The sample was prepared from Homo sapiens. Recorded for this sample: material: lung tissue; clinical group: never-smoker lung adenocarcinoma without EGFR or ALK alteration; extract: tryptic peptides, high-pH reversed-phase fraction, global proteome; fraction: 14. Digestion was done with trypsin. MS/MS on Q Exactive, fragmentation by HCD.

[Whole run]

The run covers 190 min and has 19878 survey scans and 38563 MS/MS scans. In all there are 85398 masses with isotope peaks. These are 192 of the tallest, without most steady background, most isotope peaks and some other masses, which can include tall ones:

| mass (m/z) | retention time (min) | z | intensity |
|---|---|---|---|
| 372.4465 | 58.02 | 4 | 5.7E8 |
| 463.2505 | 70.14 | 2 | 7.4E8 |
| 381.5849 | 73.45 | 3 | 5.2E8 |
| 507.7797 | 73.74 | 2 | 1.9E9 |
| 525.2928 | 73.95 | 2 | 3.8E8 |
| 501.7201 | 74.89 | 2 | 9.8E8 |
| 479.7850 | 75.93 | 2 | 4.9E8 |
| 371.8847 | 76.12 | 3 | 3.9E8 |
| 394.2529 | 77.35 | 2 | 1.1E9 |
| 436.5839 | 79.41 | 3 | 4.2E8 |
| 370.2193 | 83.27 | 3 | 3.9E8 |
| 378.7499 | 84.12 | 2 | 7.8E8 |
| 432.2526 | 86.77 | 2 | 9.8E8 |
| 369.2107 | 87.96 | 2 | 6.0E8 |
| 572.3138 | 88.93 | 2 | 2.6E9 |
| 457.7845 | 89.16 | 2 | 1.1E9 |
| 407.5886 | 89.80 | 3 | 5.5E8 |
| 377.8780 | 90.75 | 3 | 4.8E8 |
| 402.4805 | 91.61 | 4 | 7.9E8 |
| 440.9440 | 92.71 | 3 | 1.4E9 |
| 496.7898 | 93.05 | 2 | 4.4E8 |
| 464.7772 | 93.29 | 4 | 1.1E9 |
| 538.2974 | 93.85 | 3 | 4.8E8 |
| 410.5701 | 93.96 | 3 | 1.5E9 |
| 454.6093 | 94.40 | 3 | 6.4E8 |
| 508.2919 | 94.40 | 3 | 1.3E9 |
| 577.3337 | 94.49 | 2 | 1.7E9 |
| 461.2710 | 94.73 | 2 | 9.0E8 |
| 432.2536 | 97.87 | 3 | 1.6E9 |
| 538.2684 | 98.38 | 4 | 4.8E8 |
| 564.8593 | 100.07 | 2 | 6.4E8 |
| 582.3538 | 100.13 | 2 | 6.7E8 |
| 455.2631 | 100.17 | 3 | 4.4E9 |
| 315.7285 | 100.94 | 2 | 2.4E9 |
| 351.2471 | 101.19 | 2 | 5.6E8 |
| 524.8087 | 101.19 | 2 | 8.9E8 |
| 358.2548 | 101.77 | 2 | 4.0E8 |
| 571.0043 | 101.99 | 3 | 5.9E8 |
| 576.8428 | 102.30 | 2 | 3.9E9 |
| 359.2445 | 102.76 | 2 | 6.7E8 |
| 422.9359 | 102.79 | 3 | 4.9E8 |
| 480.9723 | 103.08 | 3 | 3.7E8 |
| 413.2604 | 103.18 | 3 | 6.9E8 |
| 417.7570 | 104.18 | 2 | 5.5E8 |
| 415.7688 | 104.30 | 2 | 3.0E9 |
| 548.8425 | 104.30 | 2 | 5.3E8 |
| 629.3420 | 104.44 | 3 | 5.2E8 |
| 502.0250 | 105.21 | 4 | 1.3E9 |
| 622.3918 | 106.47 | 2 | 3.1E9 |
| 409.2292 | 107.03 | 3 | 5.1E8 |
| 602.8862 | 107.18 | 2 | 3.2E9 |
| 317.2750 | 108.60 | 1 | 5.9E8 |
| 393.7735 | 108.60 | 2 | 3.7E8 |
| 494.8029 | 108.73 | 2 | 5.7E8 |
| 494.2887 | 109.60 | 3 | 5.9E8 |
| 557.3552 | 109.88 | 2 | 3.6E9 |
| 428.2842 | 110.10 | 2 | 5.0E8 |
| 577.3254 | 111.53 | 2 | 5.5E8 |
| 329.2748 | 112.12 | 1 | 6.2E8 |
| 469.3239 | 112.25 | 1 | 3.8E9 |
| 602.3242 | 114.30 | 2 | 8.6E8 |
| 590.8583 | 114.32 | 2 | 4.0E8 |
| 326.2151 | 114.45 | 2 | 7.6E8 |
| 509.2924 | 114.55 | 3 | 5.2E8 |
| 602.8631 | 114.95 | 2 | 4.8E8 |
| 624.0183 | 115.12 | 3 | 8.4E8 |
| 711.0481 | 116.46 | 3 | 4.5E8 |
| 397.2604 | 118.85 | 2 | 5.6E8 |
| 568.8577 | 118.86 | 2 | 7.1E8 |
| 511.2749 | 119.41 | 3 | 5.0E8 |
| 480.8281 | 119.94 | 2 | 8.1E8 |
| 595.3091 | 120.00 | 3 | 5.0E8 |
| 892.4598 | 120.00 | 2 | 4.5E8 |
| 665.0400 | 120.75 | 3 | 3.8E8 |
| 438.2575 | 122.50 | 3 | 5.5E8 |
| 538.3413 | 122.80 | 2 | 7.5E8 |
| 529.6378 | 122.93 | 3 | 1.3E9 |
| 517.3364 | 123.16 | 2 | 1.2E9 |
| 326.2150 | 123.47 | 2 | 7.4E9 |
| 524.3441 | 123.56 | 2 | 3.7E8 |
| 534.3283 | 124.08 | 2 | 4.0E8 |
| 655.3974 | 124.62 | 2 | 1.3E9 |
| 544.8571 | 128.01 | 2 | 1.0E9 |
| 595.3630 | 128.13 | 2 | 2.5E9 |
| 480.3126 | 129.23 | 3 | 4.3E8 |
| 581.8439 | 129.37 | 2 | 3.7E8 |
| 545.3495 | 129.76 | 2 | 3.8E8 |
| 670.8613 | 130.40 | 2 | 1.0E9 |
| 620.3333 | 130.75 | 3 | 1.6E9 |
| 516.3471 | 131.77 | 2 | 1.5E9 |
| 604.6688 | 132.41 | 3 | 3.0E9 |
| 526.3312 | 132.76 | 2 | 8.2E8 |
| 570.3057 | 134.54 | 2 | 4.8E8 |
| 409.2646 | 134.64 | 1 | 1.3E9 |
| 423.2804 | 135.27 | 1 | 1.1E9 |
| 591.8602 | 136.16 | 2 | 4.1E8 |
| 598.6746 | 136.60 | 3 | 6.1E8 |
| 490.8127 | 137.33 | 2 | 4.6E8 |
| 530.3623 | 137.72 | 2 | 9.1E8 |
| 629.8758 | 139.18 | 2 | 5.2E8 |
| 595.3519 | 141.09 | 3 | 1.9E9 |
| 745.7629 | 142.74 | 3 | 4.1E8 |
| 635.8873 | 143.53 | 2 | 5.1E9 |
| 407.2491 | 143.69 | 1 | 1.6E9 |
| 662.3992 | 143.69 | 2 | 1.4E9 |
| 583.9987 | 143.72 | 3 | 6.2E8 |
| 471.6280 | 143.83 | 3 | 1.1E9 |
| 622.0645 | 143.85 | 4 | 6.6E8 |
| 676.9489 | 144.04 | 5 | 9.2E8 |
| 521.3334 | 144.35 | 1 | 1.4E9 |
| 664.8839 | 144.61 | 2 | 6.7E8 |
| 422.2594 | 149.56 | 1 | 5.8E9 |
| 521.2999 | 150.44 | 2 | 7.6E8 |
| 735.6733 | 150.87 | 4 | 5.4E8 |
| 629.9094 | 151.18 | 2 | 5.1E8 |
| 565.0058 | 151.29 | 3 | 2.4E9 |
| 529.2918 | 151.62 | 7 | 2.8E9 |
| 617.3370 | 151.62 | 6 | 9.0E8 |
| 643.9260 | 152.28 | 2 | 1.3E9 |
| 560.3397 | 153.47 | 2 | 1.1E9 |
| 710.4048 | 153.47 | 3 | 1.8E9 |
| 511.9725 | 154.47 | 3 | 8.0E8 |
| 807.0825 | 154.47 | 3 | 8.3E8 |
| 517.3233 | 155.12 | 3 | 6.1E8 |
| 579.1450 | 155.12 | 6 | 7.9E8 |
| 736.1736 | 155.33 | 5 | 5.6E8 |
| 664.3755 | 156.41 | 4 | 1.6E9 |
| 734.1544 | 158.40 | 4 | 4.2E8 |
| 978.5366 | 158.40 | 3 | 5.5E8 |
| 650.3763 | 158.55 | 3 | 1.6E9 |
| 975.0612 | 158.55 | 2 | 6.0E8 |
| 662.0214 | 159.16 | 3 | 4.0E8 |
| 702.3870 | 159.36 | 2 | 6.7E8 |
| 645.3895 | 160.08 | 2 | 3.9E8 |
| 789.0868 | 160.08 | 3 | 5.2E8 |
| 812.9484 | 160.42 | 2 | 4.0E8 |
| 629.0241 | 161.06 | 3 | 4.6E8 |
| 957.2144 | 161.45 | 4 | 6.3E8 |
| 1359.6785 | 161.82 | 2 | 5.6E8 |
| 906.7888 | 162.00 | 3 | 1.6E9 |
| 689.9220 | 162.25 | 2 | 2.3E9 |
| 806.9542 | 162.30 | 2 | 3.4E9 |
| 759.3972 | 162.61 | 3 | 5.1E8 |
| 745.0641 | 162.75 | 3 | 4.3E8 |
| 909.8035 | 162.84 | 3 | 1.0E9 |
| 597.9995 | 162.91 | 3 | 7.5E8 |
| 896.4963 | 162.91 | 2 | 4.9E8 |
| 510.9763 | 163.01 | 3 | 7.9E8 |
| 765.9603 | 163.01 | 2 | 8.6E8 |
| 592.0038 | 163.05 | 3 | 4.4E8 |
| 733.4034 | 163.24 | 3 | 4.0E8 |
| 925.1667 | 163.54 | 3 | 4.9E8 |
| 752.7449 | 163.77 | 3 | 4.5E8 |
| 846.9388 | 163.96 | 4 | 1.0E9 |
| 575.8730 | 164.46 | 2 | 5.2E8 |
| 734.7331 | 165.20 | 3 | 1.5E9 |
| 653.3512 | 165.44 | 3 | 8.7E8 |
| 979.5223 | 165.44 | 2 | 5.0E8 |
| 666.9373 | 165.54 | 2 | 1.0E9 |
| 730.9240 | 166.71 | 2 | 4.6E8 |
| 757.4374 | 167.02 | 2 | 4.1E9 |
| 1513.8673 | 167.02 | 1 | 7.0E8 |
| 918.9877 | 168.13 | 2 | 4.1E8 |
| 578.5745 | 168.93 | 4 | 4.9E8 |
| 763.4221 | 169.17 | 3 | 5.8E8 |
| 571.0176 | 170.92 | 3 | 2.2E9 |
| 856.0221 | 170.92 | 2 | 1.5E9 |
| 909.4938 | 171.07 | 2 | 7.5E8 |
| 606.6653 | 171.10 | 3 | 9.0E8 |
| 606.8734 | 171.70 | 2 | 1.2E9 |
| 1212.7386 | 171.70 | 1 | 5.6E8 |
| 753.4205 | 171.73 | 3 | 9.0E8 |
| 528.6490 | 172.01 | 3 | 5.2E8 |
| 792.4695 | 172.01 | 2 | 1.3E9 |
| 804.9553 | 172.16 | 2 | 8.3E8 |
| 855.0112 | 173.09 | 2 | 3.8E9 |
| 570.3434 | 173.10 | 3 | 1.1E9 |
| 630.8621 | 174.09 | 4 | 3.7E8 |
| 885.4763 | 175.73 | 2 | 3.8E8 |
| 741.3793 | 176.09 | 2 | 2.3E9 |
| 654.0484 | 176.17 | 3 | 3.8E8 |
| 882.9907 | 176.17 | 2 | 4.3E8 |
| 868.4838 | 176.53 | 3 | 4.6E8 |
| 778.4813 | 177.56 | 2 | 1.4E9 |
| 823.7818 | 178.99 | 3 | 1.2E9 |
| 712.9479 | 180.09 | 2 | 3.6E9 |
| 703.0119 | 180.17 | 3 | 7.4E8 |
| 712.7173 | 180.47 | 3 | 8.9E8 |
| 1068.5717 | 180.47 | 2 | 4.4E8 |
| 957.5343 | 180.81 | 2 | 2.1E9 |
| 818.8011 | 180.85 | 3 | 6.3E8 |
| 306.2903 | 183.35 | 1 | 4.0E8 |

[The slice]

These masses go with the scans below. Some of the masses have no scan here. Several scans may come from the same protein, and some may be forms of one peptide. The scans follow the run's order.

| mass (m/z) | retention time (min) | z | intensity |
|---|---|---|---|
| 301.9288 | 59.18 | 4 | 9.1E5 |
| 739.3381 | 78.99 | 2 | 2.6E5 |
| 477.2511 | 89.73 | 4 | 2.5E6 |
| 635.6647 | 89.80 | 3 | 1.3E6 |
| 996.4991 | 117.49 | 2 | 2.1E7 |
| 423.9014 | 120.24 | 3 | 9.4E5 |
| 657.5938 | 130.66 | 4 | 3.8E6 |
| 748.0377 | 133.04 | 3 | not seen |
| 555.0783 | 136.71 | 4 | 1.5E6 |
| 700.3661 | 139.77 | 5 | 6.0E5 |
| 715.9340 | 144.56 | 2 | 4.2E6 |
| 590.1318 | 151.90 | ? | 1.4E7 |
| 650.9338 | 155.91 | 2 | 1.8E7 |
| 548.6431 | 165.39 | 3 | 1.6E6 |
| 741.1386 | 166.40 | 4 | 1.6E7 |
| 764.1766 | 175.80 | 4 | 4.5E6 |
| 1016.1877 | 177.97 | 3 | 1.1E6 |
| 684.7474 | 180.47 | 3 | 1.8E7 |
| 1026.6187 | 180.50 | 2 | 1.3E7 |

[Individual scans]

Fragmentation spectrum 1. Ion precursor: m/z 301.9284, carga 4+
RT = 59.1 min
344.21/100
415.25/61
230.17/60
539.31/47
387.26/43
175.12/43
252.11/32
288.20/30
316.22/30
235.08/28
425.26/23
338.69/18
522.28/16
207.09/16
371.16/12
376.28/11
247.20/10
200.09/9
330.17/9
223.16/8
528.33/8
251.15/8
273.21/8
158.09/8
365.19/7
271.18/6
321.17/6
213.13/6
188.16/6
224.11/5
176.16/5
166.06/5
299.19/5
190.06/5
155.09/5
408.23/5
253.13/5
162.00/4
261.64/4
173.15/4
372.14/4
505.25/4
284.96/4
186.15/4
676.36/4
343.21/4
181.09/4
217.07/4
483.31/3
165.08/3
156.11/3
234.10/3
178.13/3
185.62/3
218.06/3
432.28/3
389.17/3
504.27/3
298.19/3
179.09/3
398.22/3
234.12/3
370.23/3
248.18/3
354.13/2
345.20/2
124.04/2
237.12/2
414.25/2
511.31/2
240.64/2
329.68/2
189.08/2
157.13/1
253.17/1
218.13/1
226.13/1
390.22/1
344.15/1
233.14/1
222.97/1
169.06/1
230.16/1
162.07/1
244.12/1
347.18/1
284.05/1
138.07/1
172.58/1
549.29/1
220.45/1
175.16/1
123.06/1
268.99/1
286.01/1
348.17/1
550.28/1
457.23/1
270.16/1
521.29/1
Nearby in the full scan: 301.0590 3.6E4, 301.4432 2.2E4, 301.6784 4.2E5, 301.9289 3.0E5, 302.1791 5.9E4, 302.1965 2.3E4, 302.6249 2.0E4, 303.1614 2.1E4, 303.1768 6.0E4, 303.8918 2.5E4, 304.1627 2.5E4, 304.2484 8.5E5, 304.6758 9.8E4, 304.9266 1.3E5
Assigned peaks:
175.12 y1
288.20 y2
425.26 y3
213.13 y3^2
539.31 y4
270.16 y4^2
676.36 y5
338.69 y5^2
226.13 y5^3
344.21 b1
415.25 b2
528.33 b3
390.22 b5^2
158.09 y1-NH3
271.18 y2-NH3
408.23 y3-NH3
521.29 y4-H2O
522.28 y4-NH3
261.64 y4-NH3^2
330.17 y5-NH3^2
398.22 b2-NH3
511.31 b3-NH3
316.22 a1
387.26 a2
223.16 internal IH-CO
224.11 internal HN-CO
251.15 internal IH
252.11 internal HN
365.19 internal IHN
389.17 internal HNH
230.17 intact tag
Hits:
#1 [+229.1629]-NAIHNHIR selected as M+1: firm

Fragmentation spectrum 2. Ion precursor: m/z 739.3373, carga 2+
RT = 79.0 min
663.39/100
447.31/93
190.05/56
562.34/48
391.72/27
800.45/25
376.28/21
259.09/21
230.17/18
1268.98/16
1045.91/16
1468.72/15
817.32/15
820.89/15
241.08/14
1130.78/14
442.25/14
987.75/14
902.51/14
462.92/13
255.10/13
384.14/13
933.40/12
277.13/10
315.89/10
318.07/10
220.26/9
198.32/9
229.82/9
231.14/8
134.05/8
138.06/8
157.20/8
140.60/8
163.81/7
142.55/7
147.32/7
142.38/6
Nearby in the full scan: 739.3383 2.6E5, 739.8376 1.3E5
Assigned peaks:
376.28 y1
447.31 y2
562.34 y3
663.39 y4
800.45 y5
190.05 b1
391.72 y5-H2O^2
442.25 y6-H2O^2
255.10 b2-CH4SO
384.14 b3-CH4SO
241.08 internal EE-H2O
259.09 internal EE
230.17 intact tag
Hits:
#1 [+42.0106]-M[+15.9949]EEETHTDAK[+229.1629]: firm

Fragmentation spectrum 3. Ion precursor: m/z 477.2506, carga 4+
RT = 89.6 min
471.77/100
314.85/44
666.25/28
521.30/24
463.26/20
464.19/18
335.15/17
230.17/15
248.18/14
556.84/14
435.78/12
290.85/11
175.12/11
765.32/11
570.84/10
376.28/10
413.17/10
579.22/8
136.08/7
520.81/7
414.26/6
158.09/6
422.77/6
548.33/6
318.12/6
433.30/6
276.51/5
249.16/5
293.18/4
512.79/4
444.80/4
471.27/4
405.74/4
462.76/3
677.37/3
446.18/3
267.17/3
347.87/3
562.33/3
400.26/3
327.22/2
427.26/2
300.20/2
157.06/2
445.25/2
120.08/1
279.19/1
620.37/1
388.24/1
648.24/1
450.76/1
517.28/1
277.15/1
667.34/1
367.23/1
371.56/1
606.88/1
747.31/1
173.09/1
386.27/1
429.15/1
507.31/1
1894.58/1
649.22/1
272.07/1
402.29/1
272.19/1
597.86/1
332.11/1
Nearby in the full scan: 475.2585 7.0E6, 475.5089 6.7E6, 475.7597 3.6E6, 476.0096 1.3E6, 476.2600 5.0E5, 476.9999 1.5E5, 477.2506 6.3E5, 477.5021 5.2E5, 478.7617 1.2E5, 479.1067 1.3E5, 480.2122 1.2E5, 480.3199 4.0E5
Assigned peaks:
175.12 y1
335.15 y2
464.19 y3
579.22 y4
666.25 y5
765.32 y6
386.27 b1
300.20 b3^2
414.26 b5^2
276.51 b5^3
471.77 b6^2
314.85 b6^3
521.30 b7^2
347.87 b7^3
570.84 b8^2
620.37 b9^2
158.09 y1-NH3
318.12 y2-NH3
446.18 y3-H2O
648.24 y5-H2O
649.22 y5-NH3
747.31 y6-H2O
405.74 b5-NH3^2
462.76 b6-H2O^2
463.26 b6-NH3^2
512.79 b7-NH3^2
562.33 b8-NH3^2
332.11 internal SDE
230.17 intact tag
Hits:
#1 [+229.1629]-RGRVEDVVVSDEC[+57.0215]R selected as M+1: firm

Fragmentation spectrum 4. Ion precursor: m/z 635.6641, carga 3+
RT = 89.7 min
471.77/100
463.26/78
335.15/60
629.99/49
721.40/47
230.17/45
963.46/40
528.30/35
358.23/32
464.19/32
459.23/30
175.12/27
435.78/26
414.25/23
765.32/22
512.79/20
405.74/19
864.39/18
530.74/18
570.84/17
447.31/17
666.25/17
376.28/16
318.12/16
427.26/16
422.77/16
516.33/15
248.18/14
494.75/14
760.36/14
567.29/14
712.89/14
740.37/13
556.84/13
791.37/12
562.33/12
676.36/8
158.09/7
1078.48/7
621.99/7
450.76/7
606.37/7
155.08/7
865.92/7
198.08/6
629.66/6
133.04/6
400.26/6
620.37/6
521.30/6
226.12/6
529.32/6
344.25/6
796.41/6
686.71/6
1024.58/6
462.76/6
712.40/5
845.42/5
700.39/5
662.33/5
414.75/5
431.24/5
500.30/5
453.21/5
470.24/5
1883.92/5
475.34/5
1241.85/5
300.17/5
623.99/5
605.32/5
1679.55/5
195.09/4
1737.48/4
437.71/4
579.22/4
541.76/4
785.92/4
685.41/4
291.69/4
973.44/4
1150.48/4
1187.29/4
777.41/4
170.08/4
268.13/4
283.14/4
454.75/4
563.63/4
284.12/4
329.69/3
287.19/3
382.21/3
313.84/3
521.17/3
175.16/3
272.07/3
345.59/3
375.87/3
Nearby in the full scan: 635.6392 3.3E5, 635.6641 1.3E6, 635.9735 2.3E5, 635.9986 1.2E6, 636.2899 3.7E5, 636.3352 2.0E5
Assigned peaks:
175.12 y1
335.15 y2
464.19 y3
579.22 y4
666.25 y5
765.32 y6
864.39 y7
963.46 y8
1078.48 y9
760.36 y13^2
414.25 b5^2
471.77 b6^2
521.30 b7^2
570.84 b8^2
620.37 b9^2
721.40 b11^2
785.92 b12^2
158.09 y1-NH3
318.12 y2-NH3
530.74 y9-H2O^2
291.69 b3-NH3^2
405.74 b5-NH3^2
462.76 b6-H2O^2
463.26 b6-NH3^2
1024.58 b7-NH3
512.79 b7-NH3^2
562.33 b8-NH3^2
712.40 b11-H2O^2
712.89 b11-NH3^2
777.41 b12-NH3^2
629.66 prec-H2O^3
629.99 prec-NH3^3
133.04 imm C(cam)
230.17 intact tag
Hits:
#1 [+229.1629]-RGRVEDVVVSDEC[+57.0215]R: firm

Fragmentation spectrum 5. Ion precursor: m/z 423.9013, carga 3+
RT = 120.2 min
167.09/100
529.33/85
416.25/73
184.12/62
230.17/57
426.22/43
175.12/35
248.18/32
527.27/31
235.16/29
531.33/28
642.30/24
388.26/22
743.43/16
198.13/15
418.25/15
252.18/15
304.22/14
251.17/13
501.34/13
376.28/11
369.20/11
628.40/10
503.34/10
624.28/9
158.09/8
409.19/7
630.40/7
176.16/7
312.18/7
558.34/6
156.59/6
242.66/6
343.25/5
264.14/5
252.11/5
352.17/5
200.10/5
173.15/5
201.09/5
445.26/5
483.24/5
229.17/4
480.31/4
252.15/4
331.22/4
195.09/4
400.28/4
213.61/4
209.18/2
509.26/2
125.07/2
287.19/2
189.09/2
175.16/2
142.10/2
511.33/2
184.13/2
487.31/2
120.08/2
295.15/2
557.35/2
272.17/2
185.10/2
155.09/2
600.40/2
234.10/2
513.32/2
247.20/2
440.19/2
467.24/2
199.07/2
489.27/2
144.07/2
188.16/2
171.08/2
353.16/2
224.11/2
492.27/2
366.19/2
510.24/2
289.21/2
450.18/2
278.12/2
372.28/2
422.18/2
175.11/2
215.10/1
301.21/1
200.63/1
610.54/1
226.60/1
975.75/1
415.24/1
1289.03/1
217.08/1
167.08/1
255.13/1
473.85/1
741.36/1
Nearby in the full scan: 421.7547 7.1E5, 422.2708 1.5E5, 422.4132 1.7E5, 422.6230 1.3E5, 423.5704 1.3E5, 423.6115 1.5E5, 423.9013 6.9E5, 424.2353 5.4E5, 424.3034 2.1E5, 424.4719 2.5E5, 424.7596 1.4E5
Assigned peaks:
175.12 y1
312.18 y2
156.59 y2^2
369.20 y3
185.10 y3^2
426.22 y4
213.61 y4^2
527.27 y5
264.14 y5^2
642.30 y6
741.36 y7
416.25 b1
529.33 b2
628.40 b3
743.43 b4
158.09 y1-NH3
295.15 y2-NH3
352.17 y3-NH3
409.19 y4-NH3
509.26 y5-H2O
510.24 y5-NH3
255.13 y5-H2O^2
624.28 y6-H2O
511.33 b2-H2O
388.26 a1
501.34 a2
600.40 a3
167.09 internal GH-CO
189.09 internal DT-CO
195.09 internal GH
199.07 internal DT-H2O
215.10 internal VD
217.08 internal DT
252.11 internal GGH
353.16 internal TGGH
230.17 intact tag
Hits:
#1 [+229.1629]-WLVDTGGHR: firm

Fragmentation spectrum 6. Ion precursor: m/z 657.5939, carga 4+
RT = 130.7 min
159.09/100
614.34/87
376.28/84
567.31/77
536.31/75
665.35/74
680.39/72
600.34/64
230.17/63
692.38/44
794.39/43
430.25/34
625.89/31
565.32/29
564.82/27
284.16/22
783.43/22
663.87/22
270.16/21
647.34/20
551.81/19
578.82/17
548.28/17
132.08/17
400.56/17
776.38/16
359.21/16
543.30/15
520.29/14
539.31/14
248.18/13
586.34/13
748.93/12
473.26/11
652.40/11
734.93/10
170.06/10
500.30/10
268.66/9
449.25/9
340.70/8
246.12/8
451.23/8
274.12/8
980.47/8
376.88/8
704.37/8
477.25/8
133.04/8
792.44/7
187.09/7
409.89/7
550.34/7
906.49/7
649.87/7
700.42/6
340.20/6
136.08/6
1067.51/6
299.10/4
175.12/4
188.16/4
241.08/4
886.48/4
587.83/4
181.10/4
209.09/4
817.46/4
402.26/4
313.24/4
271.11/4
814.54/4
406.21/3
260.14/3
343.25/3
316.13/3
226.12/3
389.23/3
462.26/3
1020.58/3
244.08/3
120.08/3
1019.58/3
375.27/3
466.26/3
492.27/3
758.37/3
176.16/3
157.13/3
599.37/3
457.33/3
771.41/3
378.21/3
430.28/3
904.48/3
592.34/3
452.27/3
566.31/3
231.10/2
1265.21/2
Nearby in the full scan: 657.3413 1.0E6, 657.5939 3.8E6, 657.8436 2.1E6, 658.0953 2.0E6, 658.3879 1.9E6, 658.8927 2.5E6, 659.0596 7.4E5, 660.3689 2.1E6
Assigned peaks:
376.28 y1
536.31 y2
268.66 y2^2
665.35 y3
794.39 y4
980.47 y5
1067.51 y6
359.21 b1
430.25 b2
567.31 b3
284.16 b3^2
680.39 b4
340.70 b4^2
389.23 b5^2
466.26 b7^2
260.14 y2-NH3^2
647.34 y3-H2O
776.38 y4-H2O
402.26 a2
539.31 a3
652.40 a4
226.12 internal PGA
246.12 internal SW-CO
274.12 internal SW
316.13 internal WE
133.04 imm C(cam)
159.09 imm W
230.17 intact tag
Hits:
#1 [+229.1629]-EAHLPPGAM[+15.9949]AAVGLSWEEC[+57.0215]K[+229.1629]: good

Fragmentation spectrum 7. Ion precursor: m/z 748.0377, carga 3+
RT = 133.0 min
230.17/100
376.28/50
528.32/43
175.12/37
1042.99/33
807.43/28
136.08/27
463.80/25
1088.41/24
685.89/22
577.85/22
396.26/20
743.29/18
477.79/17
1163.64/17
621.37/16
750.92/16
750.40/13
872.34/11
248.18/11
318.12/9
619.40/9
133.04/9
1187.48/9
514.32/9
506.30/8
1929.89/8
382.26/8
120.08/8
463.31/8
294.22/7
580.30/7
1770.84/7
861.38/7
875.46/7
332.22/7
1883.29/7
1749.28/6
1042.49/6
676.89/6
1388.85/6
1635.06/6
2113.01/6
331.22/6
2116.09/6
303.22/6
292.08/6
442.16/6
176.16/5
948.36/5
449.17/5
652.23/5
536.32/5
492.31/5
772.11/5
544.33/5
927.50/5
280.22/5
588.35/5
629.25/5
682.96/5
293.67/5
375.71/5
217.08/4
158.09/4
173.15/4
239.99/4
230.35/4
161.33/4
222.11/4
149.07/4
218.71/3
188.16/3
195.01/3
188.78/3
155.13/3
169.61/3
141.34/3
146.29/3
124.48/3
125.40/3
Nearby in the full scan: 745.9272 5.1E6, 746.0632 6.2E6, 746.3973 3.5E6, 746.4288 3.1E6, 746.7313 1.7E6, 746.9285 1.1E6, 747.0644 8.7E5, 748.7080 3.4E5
Assigned peaks:
175.12 y1
629.25 y4
743.29 y5
872.34 y6
1088.41 y8
1187.48 y9
294.22 b1^2
396.26 b3^2
477.79 b4^2
528.32 b5^2
577.85 b6^2
621.37 b7^2
685.89 b8^2
750.40 b9^2
807.43 b10^2
158.09 y1-NH3
318.12 y2-NH3
449.17 y3-NH3
676.89 b8-H2O^2
120.08 imm F
133.04 imm C(cam)
136.08 imm Y
230.17 intact tag
Hits:
#1 [+229.1629]-K[+229.1629]FGYTVSEENYMC[+57.0215]R: firm

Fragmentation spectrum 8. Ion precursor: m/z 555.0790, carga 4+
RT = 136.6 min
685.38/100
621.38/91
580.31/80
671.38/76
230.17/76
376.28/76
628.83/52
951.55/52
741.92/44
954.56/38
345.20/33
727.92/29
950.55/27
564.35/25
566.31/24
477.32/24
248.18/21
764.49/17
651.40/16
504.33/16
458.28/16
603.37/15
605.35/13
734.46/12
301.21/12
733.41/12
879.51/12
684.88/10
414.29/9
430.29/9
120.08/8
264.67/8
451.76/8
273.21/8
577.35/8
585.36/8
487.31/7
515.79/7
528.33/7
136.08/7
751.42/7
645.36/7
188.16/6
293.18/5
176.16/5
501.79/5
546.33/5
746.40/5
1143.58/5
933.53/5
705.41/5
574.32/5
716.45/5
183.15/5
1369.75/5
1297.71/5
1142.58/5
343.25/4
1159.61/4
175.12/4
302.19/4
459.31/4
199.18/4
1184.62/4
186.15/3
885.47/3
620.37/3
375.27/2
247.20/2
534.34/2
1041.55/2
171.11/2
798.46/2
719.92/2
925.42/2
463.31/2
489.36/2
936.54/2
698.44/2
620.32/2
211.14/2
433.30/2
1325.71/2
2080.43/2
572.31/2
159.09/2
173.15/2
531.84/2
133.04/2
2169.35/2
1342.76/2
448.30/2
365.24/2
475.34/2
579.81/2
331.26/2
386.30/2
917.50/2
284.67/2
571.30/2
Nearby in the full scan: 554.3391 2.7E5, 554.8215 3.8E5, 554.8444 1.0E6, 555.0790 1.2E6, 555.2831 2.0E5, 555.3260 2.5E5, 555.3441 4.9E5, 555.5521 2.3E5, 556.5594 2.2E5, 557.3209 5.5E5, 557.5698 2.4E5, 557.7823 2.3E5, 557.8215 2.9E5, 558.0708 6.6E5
Assigned peaks:
376.28 y1
477.32 y2
564.35 y3
621.38 y4
734.46 y5
301.21 b1
414.29 b2
574.32 b3
645.36 b4
746.40 b5
451.76 b6^2
515.79 b7^2
1159.61 b8
580.31 b8^2
628.83 b9^2
1369.75 b10
685.38 b10^2
741.92 b11^2
798.46 b12^2
459.31 y2-H2O
603.37 y4-H2O
302.19 y4-H2O^2
716.45 y5-H2O
585.36 y9-NH3^2
885.47 b6-NH3
1142.58 b8-NH3
571.30 b8-H2O^2
620.32 b9-NH3^2
733.41 b11-NH3^2
273.21 a1
386.30 a2
171.11 internal IG
183.15 internal PL-CO
211.14 internal PL
133.04 imm C(cam)
230.17 intact tag
1143.58 b8-NH3 13C
Hits:
#1 [+229.1629]-ALC[+57.0215]ATRQEPLLIGSTK[+229.1629] selected as M+1: firm

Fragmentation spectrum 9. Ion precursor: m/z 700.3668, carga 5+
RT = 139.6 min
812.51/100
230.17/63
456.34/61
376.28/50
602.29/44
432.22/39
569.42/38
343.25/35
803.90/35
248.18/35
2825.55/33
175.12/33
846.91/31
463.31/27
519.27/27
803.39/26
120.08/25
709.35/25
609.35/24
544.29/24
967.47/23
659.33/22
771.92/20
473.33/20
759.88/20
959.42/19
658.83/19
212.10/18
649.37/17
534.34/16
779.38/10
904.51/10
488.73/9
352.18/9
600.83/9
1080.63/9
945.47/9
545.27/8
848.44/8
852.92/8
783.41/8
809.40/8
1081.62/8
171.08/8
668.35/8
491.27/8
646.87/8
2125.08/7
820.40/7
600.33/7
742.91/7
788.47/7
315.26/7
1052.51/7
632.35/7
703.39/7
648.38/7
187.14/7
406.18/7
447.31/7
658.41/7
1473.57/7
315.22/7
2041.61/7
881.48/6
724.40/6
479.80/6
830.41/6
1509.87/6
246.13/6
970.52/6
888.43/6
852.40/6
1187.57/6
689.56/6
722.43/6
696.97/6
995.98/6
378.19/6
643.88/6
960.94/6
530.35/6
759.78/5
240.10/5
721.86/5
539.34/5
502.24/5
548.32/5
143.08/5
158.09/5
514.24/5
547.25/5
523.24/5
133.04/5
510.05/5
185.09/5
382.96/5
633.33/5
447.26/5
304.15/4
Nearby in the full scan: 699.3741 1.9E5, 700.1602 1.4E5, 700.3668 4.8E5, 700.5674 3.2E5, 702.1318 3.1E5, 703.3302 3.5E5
Assigned peaks:
175.12 y1
432.22 y4
547.25 y5
352.18 y6^2
488.73 y9^2
545.27 y10^2
602.29 y11^2
658.83 y12^2
709.35 y13^2
759.88 y14^2
803.39 y15^2
846.91 y16^2
1052.51 y29^3
343.25 b1
456.34 b2
569.42 b3
812.51 b5
1080.63 b8
609.35 b9^2
722.43 b11^2
158.09 y1-NH3
959.42 y9-NH3
888.43 y17-H2O^2
600.83 b9-NH3^2
315.26 a1
406.18 internal PGNH
519.27 internal PGNHL
632.35 internal PGNHLI
230.17 intact tag
659.33 y12^2 13C
803.90 y15^2 13C
Hits:
#1 [+229.1629]-LLLQDPGNHLINM[+15.9949]TSSTTLNLSADRDAGER: good

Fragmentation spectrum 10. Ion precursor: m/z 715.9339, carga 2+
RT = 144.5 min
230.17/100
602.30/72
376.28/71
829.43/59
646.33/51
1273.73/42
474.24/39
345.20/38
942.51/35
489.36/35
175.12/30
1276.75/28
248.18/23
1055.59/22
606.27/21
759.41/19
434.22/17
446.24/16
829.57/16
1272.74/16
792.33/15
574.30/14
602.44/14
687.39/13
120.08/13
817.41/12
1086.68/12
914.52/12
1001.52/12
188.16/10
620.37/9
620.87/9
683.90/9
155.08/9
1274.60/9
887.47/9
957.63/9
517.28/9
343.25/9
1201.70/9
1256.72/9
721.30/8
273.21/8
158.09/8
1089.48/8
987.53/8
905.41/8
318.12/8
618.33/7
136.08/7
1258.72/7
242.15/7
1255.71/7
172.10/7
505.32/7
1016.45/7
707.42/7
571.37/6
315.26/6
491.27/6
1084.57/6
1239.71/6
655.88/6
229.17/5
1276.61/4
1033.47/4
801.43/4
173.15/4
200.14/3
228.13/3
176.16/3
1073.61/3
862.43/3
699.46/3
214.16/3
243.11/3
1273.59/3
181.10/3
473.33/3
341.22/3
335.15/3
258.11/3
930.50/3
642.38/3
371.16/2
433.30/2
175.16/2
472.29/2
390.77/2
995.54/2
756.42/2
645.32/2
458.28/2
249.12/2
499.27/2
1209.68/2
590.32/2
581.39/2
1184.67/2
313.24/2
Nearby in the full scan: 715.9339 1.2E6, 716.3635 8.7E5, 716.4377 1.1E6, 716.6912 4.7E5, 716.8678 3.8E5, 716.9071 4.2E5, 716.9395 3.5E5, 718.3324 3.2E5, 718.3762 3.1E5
Assigned peaks:
376.28 y1
489.36 y2
602.44 y3
829.57 y5
957.63 y6
1086.68 y7
345.20 b1
474.24 b2
602.30 b3
829.43 b5
942.51 b6
1055.59 b7
699.46 y4-NH3
446.24 a2
574.30 a3
801.43 a5
914.52 a6
707.42 prec-NH3^2
341.22 internal INL
230.17 intact tag
Hits:
#1 [+229.1629]-DEQINLLK[+229.1629]: firm

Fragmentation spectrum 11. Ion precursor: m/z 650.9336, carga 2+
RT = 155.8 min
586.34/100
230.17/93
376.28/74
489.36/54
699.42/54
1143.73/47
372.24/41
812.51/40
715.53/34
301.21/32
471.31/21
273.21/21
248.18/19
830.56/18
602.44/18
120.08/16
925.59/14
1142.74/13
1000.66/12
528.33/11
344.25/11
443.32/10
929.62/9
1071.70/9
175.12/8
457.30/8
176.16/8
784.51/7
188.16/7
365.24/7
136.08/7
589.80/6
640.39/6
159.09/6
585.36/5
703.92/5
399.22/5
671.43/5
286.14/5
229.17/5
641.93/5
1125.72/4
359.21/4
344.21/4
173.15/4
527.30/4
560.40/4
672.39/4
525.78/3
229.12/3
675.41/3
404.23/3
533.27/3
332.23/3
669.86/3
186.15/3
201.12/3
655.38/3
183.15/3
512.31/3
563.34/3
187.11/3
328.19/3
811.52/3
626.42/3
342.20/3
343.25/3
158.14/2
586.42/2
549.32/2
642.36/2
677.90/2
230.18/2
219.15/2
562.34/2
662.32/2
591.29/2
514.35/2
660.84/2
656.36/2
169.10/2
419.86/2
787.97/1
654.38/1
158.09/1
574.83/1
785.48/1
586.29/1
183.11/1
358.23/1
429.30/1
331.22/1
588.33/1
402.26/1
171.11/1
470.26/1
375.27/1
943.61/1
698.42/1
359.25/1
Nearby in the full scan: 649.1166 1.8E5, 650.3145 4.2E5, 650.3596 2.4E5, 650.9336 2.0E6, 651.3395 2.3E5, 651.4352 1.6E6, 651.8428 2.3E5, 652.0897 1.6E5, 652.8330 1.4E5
Assigned peaks:
376.28 y1
489.36 y2
602.44 y3
715.53 y4
830.56 y5
929.62 y6
1000.66 y7
301.21 b1
372.24 b2
471.31 b3
586.34 b4
699.42 b5
812.51 b6
925.59 b7
359.25 y1-NH3
273.21 a1
344.25 a2
443.32 a3
671.43 a5
784.51 a6
641.93 prec-H2O^2
171.11 internal AV
201.12 internal DL-CO
229.12 internal DL
286.14 internal AVD
328.19 internal VDL
342.20 internal DLI
399.22 internal AVDL
230.17 intact tag
Hits:
#1 [+229.1629]-AAVDLIIK[+229.1629]: firm

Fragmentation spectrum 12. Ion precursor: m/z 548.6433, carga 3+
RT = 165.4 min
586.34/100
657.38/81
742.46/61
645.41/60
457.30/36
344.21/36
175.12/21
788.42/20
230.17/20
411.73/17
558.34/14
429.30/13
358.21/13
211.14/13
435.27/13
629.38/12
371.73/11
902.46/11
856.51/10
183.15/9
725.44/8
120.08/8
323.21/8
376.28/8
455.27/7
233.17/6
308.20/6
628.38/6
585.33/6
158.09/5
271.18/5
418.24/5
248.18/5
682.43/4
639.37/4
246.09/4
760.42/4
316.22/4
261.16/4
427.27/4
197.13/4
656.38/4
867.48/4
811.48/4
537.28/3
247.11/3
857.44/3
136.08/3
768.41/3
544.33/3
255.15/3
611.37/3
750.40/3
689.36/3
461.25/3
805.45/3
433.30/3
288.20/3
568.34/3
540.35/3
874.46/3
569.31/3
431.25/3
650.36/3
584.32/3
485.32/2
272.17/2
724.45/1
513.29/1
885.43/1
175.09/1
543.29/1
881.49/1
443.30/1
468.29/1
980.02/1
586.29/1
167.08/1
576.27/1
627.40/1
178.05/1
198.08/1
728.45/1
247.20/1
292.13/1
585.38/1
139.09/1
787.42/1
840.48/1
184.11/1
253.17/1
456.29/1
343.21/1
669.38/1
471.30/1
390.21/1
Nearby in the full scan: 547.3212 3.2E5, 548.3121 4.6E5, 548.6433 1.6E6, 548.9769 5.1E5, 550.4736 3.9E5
Assigned peaks:
175.12 y1
288.20 y2
435.27 y3
645.41 y5
323.21 y5^2
742.46 y6
371.73 y6^2
856.51 y7
344.21 b1
457.30 b2
586.34 b3
657.38 b4
788.42 b5
902.46 b6
158.09 y1-NH3
271.18 y2-NH3
418.24 y3-NH3
628.38 y5-NH3
725.44 y6-NH3
569.31 b3-NH3
639.37 b4-H2O
885.43 b6-NH3
316.22 a1
429.30 a2
558.34 a3
629.38 a4
760.42 a5
874.46 a6
183.15 internal PL-CO
211.14 internal PL
233.17 internal LF-CO
246.09 internal MN
261.16 internal LF
308.20 internal PPL
358.21 internal PLF
455.27 internal PPLF
471.30 internal PLFL
120.08 imm F
230.17 intact tag
Hits:
#1 [+229.1629]-NLEAMNPPLFLR: firm

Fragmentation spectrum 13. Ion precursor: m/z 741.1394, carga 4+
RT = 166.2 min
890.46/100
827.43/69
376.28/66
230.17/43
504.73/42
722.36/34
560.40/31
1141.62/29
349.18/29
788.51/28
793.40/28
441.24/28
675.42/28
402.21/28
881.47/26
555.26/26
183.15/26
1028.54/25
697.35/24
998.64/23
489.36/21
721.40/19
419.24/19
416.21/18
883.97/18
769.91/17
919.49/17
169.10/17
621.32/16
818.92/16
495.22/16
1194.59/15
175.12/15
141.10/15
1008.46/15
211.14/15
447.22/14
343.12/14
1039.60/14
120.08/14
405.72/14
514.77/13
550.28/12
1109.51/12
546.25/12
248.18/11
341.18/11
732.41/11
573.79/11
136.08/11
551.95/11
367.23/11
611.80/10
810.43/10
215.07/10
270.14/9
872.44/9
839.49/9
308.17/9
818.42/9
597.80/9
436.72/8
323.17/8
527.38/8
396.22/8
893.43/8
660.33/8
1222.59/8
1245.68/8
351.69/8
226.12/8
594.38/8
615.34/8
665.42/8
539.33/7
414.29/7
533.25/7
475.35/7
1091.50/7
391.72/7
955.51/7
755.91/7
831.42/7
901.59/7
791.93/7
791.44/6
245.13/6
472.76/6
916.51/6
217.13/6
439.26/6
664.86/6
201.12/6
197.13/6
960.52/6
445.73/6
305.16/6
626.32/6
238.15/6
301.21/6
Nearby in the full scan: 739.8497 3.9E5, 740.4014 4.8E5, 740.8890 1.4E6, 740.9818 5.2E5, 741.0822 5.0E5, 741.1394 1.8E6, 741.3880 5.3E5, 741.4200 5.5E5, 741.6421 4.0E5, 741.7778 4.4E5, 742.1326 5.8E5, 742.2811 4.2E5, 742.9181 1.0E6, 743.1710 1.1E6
Assigned peaks:
175.12 y1
419.24 y3
550.28 y4
621.32 y5
722.36 y6
793.40 y7
890.46 y8
445.73 y8^2
367.23 b1
697.35 b4
349.18 b4^2
810.43 b5
405.72 b5^2
881.47 b6
441.24 b6^2
1028.54 b7
514.77 b7^2
1141.62 b8
305.16 y2-NH3
402.21 y3-NH3
533.25 y4-NH3
872.44 y8-H2O
436.72 y8-H2O^2
270.14 internal PAT
341.18 internal PATA
120.08 imm F
230.17 intact tag
Hits:
#1 [+229.1629]-HSQDLAFLSM[+15.9949]LNDIAAVPATAMPFR: good

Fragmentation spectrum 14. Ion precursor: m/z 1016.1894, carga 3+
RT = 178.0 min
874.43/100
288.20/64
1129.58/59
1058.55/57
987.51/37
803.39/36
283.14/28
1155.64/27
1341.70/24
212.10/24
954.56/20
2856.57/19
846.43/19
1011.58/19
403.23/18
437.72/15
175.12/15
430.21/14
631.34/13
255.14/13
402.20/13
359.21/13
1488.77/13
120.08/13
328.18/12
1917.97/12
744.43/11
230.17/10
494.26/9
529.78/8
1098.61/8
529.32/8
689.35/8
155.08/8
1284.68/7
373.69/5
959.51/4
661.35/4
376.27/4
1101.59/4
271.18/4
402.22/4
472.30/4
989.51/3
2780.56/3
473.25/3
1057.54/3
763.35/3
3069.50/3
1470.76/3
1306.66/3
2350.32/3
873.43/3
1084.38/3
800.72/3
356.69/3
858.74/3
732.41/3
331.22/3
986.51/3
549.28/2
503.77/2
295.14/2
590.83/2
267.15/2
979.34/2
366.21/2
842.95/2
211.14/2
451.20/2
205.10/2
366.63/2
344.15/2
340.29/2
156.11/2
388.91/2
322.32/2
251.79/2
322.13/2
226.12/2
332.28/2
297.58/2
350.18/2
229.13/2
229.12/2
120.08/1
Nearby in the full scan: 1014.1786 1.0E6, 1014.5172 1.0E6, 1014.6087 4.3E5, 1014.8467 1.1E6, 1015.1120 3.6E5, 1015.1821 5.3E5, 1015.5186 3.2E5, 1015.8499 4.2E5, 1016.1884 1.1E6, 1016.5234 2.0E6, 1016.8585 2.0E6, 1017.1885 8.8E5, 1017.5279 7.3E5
Assigned peaks:
175.12 y1
288.20 y2
403.23 y3
631.34 y5
744.43 y6
954.56 y8
1011.58 y9
1098.61 y10
1155.64 y11
1284.68 y12
1341.70 y13
1488.77 y14
1917.97 y19
359.21 b1
472.30 b2
529.32 b3
689.35 b4
803.39 b6
874.43 b7
987.51 b8
1058.55 b9
1129.58 b10
271.18 y2-NH3
1470.76 y14-H2O
331.22 a1
661.35 a4
846.43 a7
1101.59 a10
155.08 internal PG
205.10 internal FG
211.14 internal PI
212.10 internal PGG
226.12 internal APG
229.12 internal LD
267.15 internal FF-CO
283.14 internal APGG
295.14 internal FF
344.15 internal LDD
430.21 internal PGGAF
120.08 imm F
230.17 intact tag
Hits:
#1 [+229.1629]-ELGC[+57.0215]GGALAAPGGAFFGEGSGPIILDDLR: firm

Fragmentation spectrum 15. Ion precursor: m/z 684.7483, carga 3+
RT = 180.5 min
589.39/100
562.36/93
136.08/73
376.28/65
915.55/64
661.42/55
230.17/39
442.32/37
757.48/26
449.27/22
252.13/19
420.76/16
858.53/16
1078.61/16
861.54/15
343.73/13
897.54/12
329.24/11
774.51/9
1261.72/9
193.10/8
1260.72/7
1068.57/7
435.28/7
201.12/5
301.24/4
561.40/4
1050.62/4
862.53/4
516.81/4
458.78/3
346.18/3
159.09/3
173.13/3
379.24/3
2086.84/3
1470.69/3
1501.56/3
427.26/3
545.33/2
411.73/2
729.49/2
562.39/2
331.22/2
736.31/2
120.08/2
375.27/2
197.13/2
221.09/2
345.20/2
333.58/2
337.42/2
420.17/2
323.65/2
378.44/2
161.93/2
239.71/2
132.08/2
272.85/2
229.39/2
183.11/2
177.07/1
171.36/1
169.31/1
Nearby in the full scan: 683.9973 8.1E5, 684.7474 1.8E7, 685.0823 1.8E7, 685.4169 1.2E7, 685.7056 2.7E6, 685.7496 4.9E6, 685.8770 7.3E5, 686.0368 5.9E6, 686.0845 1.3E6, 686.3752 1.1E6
Assigned peaks:
376.28 y1
562.36 y2
661.42 y3
331.22 y3^2
774.51 y4
861.54 y5
329.24 b1
442.32 b2
589.39 b3
757.48 b5
858.53 b6
915.55 b7
1078.61 b8
545.33 y2-NH3
379.24 y4-NH3^2
897.54 b7-H2O
1260.72 b10-H2O
301.24 a1
561.40 a3
1050.62 a8
173.13 internal LS-CO
183.11 internal LS-H2O
193.10 internal GY-CO
201.12 internal LS
221.09 internal GY
120.08 imm F
136.08 imm Y
159.09 imm W
230.17 intact tag
1261.72 b10-H2O 13C
Hits:
#1 [+229.1629]-VLFPATGYLSIVWK[+229.1629]: firm

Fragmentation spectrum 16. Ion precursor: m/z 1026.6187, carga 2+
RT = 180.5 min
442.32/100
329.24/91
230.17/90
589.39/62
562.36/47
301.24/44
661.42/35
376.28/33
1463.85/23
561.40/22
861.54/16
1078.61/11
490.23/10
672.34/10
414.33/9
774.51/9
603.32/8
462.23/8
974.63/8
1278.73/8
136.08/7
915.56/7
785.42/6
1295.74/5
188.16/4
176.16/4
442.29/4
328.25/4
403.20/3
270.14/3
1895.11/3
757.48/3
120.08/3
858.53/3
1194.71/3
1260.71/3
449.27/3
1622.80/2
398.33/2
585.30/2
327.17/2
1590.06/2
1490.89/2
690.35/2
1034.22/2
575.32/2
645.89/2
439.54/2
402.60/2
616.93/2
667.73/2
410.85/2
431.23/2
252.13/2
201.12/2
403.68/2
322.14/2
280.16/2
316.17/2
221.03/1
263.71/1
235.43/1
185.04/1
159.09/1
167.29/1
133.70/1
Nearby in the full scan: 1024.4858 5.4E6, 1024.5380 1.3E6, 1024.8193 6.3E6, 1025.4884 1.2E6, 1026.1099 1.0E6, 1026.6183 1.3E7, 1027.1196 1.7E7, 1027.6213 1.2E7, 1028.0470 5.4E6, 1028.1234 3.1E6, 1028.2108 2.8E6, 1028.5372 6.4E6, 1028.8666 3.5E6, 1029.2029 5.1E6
The same neutral mass as scan 15, at another charge and at about the same time. The peaks in common include scan 15's b6, b7, b8, y1, y2, y3, y4 and y5.
Assigned peaks:
376.28 y1
562.36 y2
661.42 y3
774.51 y4
861.54 y5
974.63 y6
1194.71 y8
1463.85 y11
329.24 b1
442.32 b2
589.39 b3
757.48 b5
858.53 b6
915.56 b7
1078.61 b8
1278.73 b10
1490.89 b12
1260.71 b10-H2O
301.24 a1
414.33 a2
561.40 a3
201.12 internal LS
252.13 internal PAT-H2O
270.14 internal PAT
316.17 internal FPA
322.14 internal TGY
327.17 internal PATG
490.23 internal PATGY
603.32 internal PATGYL
120.08 imm F
136.08 imm Y
159.09 imm W
230.17 intact tag
Hits:
#1 [+229.1629]-VLFPATGYLSIVWK[+229.1629]: firm

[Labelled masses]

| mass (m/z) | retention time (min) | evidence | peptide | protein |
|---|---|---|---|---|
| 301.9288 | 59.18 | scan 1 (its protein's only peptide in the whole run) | [+229.1629]-NAIHNHIR selected as M+1 | HTT (rests on one peptide) |
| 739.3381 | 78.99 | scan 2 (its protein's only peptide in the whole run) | [+42.0106]-M[+15.9949]EEETHTDAK[+229.1629] | EXOSC5 (rests on one peptide) |
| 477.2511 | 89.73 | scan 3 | [+229.1629]-RGRVEDVVVSDEC[+57.0215]R selected as M+1 | GNPNAT1 |
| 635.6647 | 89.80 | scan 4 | [+229.1629]-RGRVEDVVVSDEC[+57.0215]R | GNPNAT1 |
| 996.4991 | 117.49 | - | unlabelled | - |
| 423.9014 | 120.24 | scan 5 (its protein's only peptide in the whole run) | [+229.1629]-WLVDTGGHR | ARHGEF37 (rests on one peptide) |
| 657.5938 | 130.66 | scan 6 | [+229.1629]-EAHLPPGAM[+15.9949]AAVGLSWEEC[+57.0215]K[+229.1629] | FASN |
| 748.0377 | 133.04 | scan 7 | [+229.1629]-K[+229.1629]FGYTVSEENYMC[+57.0215]R | GNPNAT1 |
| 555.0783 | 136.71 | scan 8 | [+229.1629]-ALC[+57.0215]ATRQEPLLIGSTK[+229.1629] selected as M+1 | FASN |
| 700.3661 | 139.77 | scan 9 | [+229.1629]-LLLQDPGNHLINM[+15.9949]TSSTTLNLSADRDAGER | UBE4A |
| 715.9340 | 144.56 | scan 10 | [+229.1629]-DEQINLLK[+229.1629] | GOLGA4 |
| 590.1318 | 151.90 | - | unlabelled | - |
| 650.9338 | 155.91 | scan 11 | [+229.1629]-AAVDLIIK[+229.1629] | FASN |
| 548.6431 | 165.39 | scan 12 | [+229.1629]-NLEAMNPPLFLR | UBE4A |
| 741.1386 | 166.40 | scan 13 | [+229.1629]-HSQDLAFLSM[+15.9949]LNDIAAVPATAMPFR | FASN |
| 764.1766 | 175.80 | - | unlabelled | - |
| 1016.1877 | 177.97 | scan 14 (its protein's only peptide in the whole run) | [+229.1629]-ELGC[+57.0215]GGALAAPGGAFFGEGSGPIILDDLR | SSC5D (rests on one peptide) |
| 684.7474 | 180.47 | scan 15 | [+229.1629]-VLFPATGYLSIVWK[+229.1629] | FASN |
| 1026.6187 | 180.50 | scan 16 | [+229.1629]-VLFPATGYLSIVWK[+229.1629] | FASN |

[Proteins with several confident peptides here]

- Scans 3, 4 and 7: 2 peptides of Glucosamine 6-phosphate N-acetyltransferase (GNPNAT1, Q96EK6). These scans cover residues 116-129 and 167-180 of its 184 residues.
- Scans 6, 8, 11, 13, 15 and 16: 5 peptides of Fatty acid synthase (FASN, P49327). These scans cover residues 311-326, 444-468, 612-631, 884-897 and 2399-2406 of its 2511 residues.
- Scans 9 and 12: 2 peptides of Ubiquitin conjugation factor E4 A (UBE4A, Q14139). These scans cover residues 142-171 and 775-786 of its 1066 residues.